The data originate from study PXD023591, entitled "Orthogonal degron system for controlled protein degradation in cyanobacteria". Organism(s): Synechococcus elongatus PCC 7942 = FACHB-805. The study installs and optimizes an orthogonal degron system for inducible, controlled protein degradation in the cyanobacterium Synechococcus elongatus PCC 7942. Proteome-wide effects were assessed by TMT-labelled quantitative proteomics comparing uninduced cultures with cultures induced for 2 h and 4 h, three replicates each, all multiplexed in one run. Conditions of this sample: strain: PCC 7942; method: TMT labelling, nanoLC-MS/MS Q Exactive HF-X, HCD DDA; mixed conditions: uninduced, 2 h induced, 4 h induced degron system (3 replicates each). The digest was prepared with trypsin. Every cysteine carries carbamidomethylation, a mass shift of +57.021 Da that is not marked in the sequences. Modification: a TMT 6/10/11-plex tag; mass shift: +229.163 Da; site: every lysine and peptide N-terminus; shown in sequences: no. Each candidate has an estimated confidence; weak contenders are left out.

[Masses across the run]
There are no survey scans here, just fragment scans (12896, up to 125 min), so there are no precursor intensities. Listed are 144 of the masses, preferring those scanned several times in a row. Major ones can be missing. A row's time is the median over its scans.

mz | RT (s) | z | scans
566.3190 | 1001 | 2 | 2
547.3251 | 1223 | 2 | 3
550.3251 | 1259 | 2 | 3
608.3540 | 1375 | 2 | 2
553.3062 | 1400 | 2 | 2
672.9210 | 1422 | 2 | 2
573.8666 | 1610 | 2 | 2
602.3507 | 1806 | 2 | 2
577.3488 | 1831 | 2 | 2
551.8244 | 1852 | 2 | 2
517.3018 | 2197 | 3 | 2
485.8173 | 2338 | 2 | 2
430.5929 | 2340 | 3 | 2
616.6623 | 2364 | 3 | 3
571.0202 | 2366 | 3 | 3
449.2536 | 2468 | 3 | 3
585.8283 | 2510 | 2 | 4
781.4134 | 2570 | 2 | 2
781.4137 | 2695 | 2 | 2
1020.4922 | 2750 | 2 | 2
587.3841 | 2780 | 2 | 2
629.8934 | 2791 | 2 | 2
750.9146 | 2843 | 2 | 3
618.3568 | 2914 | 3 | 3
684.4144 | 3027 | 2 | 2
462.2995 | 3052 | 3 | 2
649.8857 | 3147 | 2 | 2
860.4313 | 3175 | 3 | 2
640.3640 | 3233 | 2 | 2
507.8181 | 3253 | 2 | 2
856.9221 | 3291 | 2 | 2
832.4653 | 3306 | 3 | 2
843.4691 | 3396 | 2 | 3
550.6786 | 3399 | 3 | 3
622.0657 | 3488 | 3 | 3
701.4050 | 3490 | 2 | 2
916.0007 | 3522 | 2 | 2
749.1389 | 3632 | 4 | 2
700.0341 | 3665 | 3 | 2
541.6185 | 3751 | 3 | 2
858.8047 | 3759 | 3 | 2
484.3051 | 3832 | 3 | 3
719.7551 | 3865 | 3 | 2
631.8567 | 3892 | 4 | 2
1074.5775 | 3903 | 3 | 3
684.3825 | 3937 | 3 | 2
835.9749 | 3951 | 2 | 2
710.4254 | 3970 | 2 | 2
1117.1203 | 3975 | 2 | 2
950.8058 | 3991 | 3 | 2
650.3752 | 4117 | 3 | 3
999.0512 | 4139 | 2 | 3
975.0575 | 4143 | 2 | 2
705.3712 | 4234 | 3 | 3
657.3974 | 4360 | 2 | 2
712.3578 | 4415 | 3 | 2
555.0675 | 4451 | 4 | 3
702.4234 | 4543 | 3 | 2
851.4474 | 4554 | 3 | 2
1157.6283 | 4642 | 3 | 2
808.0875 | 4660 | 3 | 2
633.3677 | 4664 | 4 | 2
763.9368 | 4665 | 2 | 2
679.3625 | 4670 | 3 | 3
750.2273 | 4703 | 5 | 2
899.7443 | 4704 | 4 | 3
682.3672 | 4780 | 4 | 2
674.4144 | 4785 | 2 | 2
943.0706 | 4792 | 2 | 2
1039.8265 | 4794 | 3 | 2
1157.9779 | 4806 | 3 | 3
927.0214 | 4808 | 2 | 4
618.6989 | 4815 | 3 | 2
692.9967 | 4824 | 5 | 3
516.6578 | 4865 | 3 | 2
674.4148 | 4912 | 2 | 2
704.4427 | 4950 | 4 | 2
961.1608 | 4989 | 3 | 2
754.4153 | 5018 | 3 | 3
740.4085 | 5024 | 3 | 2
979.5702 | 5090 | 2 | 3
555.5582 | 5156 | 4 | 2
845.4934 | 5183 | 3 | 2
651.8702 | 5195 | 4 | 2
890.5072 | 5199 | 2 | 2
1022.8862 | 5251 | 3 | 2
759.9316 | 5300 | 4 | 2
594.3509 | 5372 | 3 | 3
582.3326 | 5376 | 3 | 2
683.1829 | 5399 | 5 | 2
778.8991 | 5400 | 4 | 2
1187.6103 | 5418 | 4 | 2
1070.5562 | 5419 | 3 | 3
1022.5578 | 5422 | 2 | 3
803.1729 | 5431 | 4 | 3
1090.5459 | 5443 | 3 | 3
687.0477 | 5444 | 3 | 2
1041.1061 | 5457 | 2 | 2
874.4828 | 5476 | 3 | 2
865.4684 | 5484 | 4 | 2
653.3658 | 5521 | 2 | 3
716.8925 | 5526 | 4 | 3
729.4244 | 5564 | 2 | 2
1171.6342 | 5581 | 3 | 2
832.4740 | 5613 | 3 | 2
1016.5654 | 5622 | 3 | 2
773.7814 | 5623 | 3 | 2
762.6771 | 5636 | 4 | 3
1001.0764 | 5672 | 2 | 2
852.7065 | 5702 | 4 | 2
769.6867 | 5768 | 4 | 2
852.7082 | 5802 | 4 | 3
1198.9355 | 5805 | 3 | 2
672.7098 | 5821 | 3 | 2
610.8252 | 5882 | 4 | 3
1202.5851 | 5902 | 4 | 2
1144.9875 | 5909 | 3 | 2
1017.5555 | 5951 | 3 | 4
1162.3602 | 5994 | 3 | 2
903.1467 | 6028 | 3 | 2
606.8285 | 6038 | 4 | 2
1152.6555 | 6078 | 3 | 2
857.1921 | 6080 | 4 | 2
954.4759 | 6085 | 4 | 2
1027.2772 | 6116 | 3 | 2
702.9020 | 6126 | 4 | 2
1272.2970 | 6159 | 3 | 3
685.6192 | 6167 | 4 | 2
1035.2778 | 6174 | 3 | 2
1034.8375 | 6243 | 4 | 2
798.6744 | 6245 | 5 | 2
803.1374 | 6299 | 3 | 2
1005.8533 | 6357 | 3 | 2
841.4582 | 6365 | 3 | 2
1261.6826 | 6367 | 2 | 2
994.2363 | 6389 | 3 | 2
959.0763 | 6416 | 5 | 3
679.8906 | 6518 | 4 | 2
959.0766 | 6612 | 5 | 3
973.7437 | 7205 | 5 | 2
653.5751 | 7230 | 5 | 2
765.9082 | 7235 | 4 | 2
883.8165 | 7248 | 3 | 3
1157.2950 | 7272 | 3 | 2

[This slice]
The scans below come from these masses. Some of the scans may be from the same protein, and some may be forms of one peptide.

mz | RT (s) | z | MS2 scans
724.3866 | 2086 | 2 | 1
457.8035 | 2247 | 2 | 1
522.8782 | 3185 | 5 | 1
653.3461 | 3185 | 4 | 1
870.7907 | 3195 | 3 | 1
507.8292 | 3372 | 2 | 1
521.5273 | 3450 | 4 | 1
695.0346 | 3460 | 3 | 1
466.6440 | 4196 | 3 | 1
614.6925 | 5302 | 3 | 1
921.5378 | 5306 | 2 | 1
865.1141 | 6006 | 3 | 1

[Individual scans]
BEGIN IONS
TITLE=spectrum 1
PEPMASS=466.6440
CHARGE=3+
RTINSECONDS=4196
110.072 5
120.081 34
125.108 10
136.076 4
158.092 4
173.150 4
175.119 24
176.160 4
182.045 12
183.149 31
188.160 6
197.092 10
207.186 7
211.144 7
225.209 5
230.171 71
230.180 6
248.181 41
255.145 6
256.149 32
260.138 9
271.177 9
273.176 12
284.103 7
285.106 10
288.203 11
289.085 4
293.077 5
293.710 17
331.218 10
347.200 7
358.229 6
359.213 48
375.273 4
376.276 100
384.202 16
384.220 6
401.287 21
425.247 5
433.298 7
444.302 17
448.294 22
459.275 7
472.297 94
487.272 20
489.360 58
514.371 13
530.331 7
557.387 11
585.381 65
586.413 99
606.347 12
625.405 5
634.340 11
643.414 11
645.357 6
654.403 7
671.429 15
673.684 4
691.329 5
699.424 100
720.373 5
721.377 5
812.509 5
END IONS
Top hit: ELINIPIK 0.99
From: Uncharacterized protein (Synpcc7942_2395, Q31KJ4)
Matched peaks:
183.149 → IP-28 internal
211.144 → IP internal
230.171 → intact tag
293.710 → y(3)^2
331.218 → a(1)
359.213 → b(1)
376.276 → y(1)
444.302 → a(2)
472.297 → b(2)
489.360 → y(2)
557.387 → a(3)
585.381 → b(3)
586.413 → y(3)
671.429 → a(4)
699.424 → b(4)
812.509 → b(5)

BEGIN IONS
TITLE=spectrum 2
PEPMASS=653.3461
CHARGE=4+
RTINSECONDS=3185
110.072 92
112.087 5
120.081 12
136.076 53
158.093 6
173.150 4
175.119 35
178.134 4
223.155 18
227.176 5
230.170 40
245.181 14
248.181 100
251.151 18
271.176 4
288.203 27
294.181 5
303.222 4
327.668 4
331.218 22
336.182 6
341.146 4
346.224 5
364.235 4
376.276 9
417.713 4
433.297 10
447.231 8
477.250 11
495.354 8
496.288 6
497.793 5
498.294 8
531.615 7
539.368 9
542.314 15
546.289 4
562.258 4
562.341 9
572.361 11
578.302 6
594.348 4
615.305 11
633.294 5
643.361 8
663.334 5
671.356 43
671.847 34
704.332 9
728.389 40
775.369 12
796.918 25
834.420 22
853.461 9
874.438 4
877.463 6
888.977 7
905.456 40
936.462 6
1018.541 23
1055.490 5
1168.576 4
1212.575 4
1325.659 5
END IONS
Top hit: TPNEYAIHLLFEGGHREEIR 0.99
From: Uncharacterized protein (Synpcc7942_2395, Q31KJ4)
Matched peaks:
110.072 → imm. H
112.087 → imm. R-17
120.081 → imm. F
136.076 → imm. Y
158.093 → y(1)-17
175.119 → y(1)
223.155 → IH-28 internal
227.176 → LL internal
230.170 → intact tag
251.151 → IH internal
271.176 → y(2)-17
288.203 → y(2)
303.222 → a(1)
331.218 → b(1)
341.146 → PNE internal
364.235 → IHL internal
477.250 → y(8)^2
531.615 → y(13)^3
542.314 → b(3)
546.289 → y(4)
578.302 → b(8)^2
615.305 → y(10)^2
643.361 → a(4)
663.334 → y(11)-17^2
671.356 → b(4)
671.847 → y(11)^2
728.389 → y(12)^2
796.918 → y(13)^2
834.420 → b(5)
853.461 → y(14)^2
877.463 → b(14)-18^2
888.977 → y(15)^2
905.456 → b(6)
936.462 → y(8)-17
1018.541 → b(7)
1212.575 → y(10)-17
1325.659 → y(11)-17

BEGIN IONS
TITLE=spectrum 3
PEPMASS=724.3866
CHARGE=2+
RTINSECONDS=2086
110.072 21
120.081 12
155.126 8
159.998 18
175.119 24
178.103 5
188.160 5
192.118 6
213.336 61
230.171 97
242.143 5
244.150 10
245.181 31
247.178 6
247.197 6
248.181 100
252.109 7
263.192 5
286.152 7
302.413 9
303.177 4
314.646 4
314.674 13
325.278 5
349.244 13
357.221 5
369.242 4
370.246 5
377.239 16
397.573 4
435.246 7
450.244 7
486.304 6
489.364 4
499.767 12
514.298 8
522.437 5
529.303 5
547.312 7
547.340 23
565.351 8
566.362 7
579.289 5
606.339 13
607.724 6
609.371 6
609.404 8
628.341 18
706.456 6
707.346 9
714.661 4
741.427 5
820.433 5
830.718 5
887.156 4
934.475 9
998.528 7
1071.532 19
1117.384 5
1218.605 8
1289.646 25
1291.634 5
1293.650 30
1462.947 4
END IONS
Top hit: FHNLQEFQR 0.99
From: Uncharacterized protein (Synpcc7942_2395, Q31KJ4)
Matched peaks:
110.072 → imm. H
120.081 → imm. F
175.119 → y(1)
230.171 → intact tag
286.152 → y(2)-17
303.177 → y(2)
349.244 → a(1)
377.239 → b(1)
435.246 → b(5)^2
450.244 → y(3)
486.304 → a(2)
499.767 → b(6)^2
514.298 → b(2)
579.289 → y(4)
628.341 → b(3)
707.346 → y(5)
741.427 → b(4)
820.433 → y(6)
934.475 → y(7)
998.528 → b(6)
1071.532 → y(8)

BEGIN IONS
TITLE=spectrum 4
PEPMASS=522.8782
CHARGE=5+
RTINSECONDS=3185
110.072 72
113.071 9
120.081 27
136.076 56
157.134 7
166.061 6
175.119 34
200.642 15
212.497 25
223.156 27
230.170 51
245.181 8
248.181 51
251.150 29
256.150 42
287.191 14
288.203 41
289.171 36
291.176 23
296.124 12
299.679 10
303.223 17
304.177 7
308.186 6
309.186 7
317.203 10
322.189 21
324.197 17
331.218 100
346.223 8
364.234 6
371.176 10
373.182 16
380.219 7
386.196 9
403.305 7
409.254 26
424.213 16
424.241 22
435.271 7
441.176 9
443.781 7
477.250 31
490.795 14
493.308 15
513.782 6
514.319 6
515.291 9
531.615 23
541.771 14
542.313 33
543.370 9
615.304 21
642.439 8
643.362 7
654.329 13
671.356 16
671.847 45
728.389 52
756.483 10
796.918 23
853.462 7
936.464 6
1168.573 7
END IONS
Same neutral mass as scan 2, at another charge and at about the same time. The peaks in common include that scan's y(2), y(8)^2, y(10)^2, y(11)^2, y(12)^2, y(13)^2, y(13)^3 and y(14)^2.
Top hit: TPNEYAIHLLFEGGHREEIR 0.99
From: Uncharacterized protein (Synpcc7942_2395, Q31KJ4)
Matched peaks:
110.072 → imm. H
120.081 → imm. F
136.076 → imm. Y
175.119 → y(1)
223.156 → IH-28 internal
230.170 → intact tag
251.150 → IH internal
288.203 → y(2)
303.223 → a(1)
322.189 → AIH internal
331.218 → b(1)
364.234 → IHL internal
435.271 → AIHL internal
477.250 → y(8)^2
514.319 → a(3)
531.615 → y(13)^3
541.771 → y(9)^2
542.313 → b(3)
615.304 → y(10)^2
643.362 → a(4)
654.329 → b(4)-17
671.356 → b(4)
671.847 → y(11)^2
728.389 → y(12)^2
796.918 → y(13)^2
853.462 → y(14)^2
936.464 → y(8)-17

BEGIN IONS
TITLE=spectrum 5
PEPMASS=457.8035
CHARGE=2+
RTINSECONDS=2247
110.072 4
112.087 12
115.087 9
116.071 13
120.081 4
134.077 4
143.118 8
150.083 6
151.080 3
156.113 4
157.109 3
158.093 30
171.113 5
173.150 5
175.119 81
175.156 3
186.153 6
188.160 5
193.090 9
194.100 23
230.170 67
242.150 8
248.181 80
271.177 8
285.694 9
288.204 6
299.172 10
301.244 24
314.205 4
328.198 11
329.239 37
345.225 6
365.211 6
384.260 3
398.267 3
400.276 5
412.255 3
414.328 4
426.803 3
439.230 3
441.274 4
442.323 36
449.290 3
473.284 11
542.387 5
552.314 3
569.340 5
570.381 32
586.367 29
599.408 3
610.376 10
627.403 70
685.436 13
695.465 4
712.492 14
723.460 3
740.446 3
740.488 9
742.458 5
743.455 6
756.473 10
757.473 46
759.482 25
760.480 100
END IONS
Top hit: unassigned

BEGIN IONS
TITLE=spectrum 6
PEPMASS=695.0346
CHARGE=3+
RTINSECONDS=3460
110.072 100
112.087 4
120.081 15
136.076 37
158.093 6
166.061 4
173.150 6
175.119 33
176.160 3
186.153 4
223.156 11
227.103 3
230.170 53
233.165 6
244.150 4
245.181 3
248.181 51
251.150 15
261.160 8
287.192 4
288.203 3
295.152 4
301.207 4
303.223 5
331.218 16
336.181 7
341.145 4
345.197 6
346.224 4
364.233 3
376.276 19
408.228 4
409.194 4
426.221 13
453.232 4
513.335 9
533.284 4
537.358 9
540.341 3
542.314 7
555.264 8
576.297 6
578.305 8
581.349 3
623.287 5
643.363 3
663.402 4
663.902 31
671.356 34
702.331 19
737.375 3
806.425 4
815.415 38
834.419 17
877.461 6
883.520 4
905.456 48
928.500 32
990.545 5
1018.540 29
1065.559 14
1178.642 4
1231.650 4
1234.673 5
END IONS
Compared with scan 4, the neutral mass is about 527.27 Da lighter. The peaks in common include scan 4's b(1), b(3), b(4) and y(1). Moved by the same mass, divided by the ion's charge: that scan's y(13)^2 to 533.284 (y(9)^2 here).
Top hit: TPNEYAIHLLFEGGHR 0.99
From: Uncharacterized protein (Synpcc7942_2395, Q31KJ4)
Matched peaks:
110.072 → imm. H
112.087 → imm. R-17
120.081 → imm. F
136.076 → imm. Y
158.093 → y(1)-17
175.119 → y(1)
223.156 → IH-28 internal
230.170 → intact tag
233.165 → LF-28 internal
251.150 → IH internal
261.160 → LF internal
295.152 → y(2)-17
303.223 → a(1)
331.218 → b(1)
341.145 → PNE internal
364.233 → IHL internal
409.194 → y(4)-17
426.221 → y(4)
533.284 → y(9)^2
542.314 → b(3)
555.264 → y(5)
578.305 → b(8)^2
643.363 → a(4)
671.356 → b(4)
702.331 → y(6)
806.425 → a(5)
815.415 → y(7)
834.419 → b(5)
877.461 → b(14)-18^2
905.456 → b(6)
928.500 → y(8)
990.545 → a(7)
1018.540 → b(7)
1065.559 → y(9)
1178.642 → y(10)

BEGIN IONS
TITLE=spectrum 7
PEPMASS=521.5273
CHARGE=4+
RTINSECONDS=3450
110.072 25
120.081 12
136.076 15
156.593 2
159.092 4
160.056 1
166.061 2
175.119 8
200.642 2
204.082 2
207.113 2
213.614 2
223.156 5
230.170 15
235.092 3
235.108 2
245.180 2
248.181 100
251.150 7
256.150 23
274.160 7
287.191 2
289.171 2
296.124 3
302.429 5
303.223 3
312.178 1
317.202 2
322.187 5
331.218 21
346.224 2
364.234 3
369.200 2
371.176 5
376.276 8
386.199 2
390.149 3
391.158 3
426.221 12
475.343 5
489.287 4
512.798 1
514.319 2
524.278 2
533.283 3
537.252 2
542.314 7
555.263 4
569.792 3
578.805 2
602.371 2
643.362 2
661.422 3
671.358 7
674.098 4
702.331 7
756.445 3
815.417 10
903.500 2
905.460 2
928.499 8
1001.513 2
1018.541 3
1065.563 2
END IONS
The same neutral mass as scan 6, at another charge and at about the same time. The peaks in common include that scan's y(1), y(4), y(5), y(6), y(7), y(8), y(9) and y(9)^2.
Top hit: TPNEYAIHLLFEGGHR 0.99
From: Uncharacterized protein (Synpcc7942_2395, Q31KJ4)
Matched peaks:
110.072 → imm. H
120.081 → imm. F
136.076 → imm. Y
156.593 → y(2)^2
175.119 → y(1)
207.113 → YA-28 internal
213.614 → y(4)^2
223.156 → IH-28 internal
230.170 → intact tag
235.108 → YA internal
251.150 → IH internal
303.223 → a(1)
312.178 → y(2)
322.187 → AIH internal
331.218 → b(1)
364.234 → IHL internal
369.200 → y(3)
426.221 → y(4)
514.319 → a(3)
524.278 → y(9)-18^2
533.283 → y(9)^2
537.252 → y(5)-18
542.314 → b(3)
555.263 → y(5)
569.792 → b(8)-17^2
643.362 → a(4)
671.358 → b(4)
702.331 → y(6)
815.417 → y(7)
905.460 → b(6)
928.499 → y(8)
1001.513 → b(7)-17
1018.541 → b(7)
1065.563 → y(9)

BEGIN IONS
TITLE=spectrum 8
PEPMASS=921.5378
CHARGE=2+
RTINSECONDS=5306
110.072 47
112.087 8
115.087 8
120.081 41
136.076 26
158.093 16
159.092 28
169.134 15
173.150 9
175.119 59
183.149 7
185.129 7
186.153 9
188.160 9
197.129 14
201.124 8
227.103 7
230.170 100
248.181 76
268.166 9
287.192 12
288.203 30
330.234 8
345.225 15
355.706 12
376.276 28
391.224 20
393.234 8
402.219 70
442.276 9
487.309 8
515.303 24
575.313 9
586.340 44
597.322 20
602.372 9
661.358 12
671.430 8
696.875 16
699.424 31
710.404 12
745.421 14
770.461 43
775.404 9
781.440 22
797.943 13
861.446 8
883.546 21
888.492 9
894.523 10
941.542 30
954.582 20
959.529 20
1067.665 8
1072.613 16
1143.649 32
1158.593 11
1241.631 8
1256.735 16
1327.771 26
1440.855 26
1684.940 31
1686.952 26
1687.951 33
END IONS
Top hit: GDIALAIALSQQSLGR 0.99
From: Cell division protein Ftn2 (Synpcc7942_1943, Q93AK0)
Matched peaks:
112.087 → imm. R-17
158.093 → y(1)-17
175.119 → y(1)
230.170 → intact tag
287.192 → b(1)
345.225 → y(3)
402.219 → b(2)
487.309 → a(3)
515.303 → b(3)
586.340 → b(4)
671.430 → a(5)
699.424 → b(5)
770.461 → b(6)
775.404 → y(7)
883.546 → b(7)
888.492 → y(8)
954.582 → b(8)
959.529 → y(9)
1067.665 → b(9)
1072.613 → y(10)
1143.649 → y(11)
1256.735 → y(12)
1327.771 → y(13)
1440.855 → y(14)
Probable co-eluting peptide: THELALNQGQAWLTETLQLM[Oxidation]GCPVAVSAELR/4 at m/z 921.23, with y(2) 288.203, y(5) 575.313, b(3) 597.322, b(4) 710.404, y(7) 745.421, b(5) 781.440, b(6) 894.523, y(9) 941.542, y(11) 1158.593

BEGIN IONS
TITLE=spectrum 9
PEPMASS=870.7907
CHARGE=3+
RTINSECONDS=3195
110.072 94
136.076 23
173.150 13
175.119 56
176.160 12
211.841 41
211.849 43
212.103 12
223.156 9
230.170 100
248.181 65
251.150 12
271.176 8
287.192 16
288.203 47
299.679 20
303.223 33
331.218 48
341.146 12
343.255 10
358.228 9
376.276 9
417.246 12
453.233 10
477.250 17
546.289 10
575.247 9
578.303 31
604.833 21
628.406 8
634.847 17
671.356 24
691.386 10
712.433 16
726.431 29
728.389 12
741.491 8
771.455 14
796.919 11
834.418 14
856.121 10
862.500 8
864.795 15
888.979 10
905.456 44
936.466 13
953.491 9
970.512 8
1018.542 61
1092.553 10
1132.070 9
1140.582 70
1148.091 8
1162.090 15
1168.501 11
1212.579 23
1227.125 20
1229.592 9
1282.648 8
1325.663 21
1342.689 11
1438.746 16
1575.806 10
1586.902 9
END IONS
The same neutral mass as scan 4, in a different charge state and at about the same time. Shared peaks include that scan's b(1), b(4), y(1), y(2), y(8)^2, y(12)^2 and y(13)^2.
Top hit: TPNEYAIHLLFEGGHREEIR 0.99
From: Uncharacterized protein (Synpcc7942_2395, Q31KJ4)
Matched peaks:
110.072 → imm. H
136.076 → imm. Y
175.119 → y(1)
212.103 → PN internal
223.156 → IH-28 internal
230.170 → intact tag
251.150 → IH internal
271.176 → y(2)-17
288.203 → y(2)
303.223 → a(1)
331.218 → b(1)
341.146 → PNE internal
417.246 → y(3)
477.250 → y(8)^2
546.289 → y(4)
575.247 → PNEYA internal
578.303 → b(8)^2
634.847 → b(9)^2
671.356 → b(4)
691.386 → b(10)^2
728.389 → y(12)^2
796.919 → y(13)^2
834.418 → b(5)
864.795 → precursor-18^3
888.979 → y(15)^2
905.456 → b(6)
936.466 → y(8)-17
953.491 → y(8)
970.512 → y(16)^2
1018.542 → b(7)
1132.070 → y(19)-17^2
1140.582 → y(19)^2
1162.090 → b(18)^2
1212.579 → y(10)-17
1229.592 → y(10)
1325.663 → y(11)-17
1342.689 → y(11)
1438.746 → y(12)-17
1575.806 → y(13)-17

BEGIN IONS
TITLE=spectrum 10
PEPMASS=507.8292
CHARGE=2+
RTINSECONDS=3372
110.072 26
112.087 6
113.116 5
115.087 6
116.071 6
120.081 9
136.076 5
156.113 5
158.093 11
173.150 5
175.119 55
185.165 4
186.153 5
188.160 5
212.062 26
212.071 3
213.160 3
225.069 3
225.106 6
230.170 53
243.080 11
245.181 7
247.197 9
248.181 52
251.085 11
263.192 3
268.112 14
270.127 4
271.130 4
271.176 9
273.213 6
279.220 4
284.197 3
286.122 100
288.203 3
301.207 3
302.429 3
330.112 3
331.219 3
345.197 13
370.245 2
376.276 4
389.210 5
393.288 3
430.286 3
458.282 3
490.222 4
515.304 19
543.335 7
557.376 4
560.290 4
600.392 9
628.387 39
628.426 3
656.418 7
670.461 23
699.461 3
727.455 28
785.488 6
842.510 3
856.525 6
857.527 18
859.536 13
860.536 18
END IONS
Top hit: DLGLVIR 0.99
From: Cell division protein Ftn2 (Synpcc7942_1943, Q93AK0)
Matched peaks:
112.087 → imm. R-17
158.093 → y(1)-17
175.119 → y(1)
230.170 → intact tag
271.176 → y(2)-17
284.197 → LGL internal
288.203 → y(2)
345.197 → b(1)
370.245 → y(3)-17
430.286 → a(2)
458.282 → b(2)
515.304 → b(3)
557.376 → y(5)
600.392 → a(4)
628.387 → b(4)
670.461 → y(6)
699.461 → a(5)
727.455 → b(5)

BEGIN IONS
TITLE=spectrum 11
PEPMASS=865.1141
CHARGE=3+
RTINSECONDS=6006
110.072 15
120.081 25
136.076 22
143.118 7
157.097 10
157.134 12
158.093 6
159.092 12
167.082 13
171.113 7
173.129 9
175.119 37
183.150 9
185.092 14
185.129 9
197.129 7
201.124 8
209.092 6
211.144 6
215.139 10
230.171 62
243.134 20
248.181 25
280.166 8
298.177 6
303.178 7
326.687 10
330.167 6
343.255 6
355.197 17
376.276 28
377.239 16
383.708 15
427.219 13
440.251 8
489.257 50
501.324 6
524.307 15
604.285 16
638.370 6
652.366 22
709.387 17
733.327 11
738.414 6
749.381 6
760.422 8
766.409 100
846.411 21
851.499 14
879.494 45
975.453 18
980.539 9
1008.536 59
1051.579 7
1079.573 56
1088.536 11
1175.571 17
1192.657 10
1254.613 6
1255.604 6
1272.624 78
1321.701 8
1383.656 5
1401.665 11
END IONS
Top hit: FFQGGLEAIEPSLELEDWQR 0.99
From: Cell division protein Ftn2 (Synpcc7942_1943, Q93AK0)
Matched peaks:
120.081 → imm. F
143.118 → GL-28 internal
157.097 → PS-28 internal
157.134 → AI-28 internal
158.093 → y(1)-17
159.092 → imm. W
167.082 → PS-18 internal
171.113 → GL internal
173.129 → SL-28 internal
175.119 → y(1)
185.092 → PS internal
185.129 → AI internal
201.124 → SL internal
215.139 → LE-28 internal
230.171 → intact tag
243.134 → LE internal
280.166 → PSL-18 internal
298.177 → PSL internal
303.178 → y(2)
330.167 → SLE internal
377.239 → b(1)
427.219 → IEPS internal
489.257 → y(3)
524.307 → b(2)
604.285 → y(4)
652.366 → b(3)
709.387 → b(4)
733.327 → y(5)
738.414 → a(5)
749.381 → b(5)-17
766.409 → b(5)
846.411 → y(6)
851.499 → a(6)
879.494 → b(6)
975.453 → y(7)
980.539 → a(7)
1008.536 → b(7)
1051.579 → a(8)
1079.573 → b(8)
1088.536 → y(8)
1175.571 → y(9)
1192.657 → b(9)
1254.613 → y(10)-18
1255.604 → y(10)-17
1272.624 → y(10)
1321.701 → b(10)
1383.656 → y(11)-18
1401.665 → y(11)

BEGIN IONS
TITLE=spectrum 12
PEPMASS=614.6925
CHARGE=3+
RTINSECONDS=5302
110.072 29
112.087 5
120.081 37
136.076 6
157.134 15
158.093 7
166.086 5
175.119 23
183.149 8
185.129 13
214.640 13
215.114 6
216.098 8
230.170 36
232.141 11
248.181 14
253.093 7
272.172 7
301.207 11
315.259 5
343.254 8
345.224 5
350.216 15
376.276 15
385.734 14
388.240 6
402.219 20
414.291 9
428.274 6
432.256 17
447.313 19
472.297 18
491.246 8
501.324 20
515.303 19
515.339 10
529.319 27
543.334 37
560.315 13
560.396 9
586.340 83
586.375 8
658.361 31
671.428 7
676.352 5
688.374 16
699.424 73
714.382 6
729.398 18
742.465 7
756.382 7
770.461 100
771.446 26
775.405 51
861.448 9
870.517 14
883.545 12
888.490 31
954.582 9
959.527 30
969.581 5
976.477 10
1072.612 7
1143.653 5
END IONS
The same neutral mass as scan 8, at another charge and at about the same time. Shared peaks include that scan's b(8), y(1), y(3), y(7), y(8), y(9), y(10) and y(11).
Top hit: GDIALAIALSQQSLGR 0.99
From: Cell division protein Ftn2 (Synpcc7942_1943, Q93AK0)
Matched peaks:
112.087 → imm. R-17
157.134 → IA-28 internal
158.093 → y(1)-17
175.119 → y(1)
185.129 → IA internal
215.114 → y(2)-17
216.098 → SQ internal
230.170 → intact tag
232.141 → y(2)
345.224 → y(3)
402.219 → b(2)
432.256 → y(4)
515.303 → b(3)
560.315 → y(5)
586.340 → b(4)
671.428 → a(5)
688.374 → y(6)
699.424 → b(5)
742.465 → a(6)
770.461 → b(6)
775.405 → y(7)
883.545 → b(7)
888.490 → y(8)
954.582 → b(8)
959.527 → y(9)
1072.612 → y(10)
1143.653 → y(11)

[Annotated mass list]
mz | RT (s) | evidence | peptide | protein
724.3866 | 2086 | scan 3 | FHNLQEFQR | Uncharacterized protein (Q31KJ4)
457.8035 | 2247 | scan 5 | not assigned | -
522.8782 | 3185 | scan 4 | TPNEYAIHLLFEGGHREEIR | Uncharacterized protein (Q31KJ4)
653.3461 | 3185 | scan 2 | TPNEYAIHLLFEGGHREEIR | Uncharacterized protein (Q31KJ4)
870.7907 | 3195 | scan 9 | TPNEYAIHLLFEGGHREEIR | Uncharacterized protein (Q31KJ4)
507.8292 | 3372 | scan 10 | DLGLVIR | Cell division protein Ftn2 (Q93AK0)
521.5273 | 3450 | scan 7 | TPNEYAIHLLFEGGHR | Uncharacterized protein (Q31KJ4)
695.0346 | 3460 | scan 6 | TPNEYAIHLLFEGGHR | Uncharacterized protein (Q31KJ4)
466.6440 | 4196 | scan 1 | ELINIPIK | Uncharacterized protein (Q31KJ4)
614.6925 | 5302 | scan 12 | GDIALAIALSQQSLGR | Cell division protein Ftn2 (Q93AK0)
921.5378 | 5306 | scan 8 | GDIALAIALSQQSLGR | Cell division protein Ftn2 (Q93AK0)
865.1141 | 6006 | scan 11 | FFQGGLEAIEPSLELEDWQR | Cell division protein Ftn2 (Q93AK0)

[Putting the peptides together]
- Scans 1, 2, 3, 4, 6, 7 and 9: 4 peptides of Uncharacterized protein (Synpcc7942_2395, Q31KJ4). These scans cover residues 4-32 and 46-53 of its 83 residues.
- Scans 8, 10, 11 and 12: 3 peptides of Cell division protein Ftn2 (Synpcc7942_1943, Q93AK0). These scans cover residues 70-89, 129-144 and 606-612 of its 631 residues.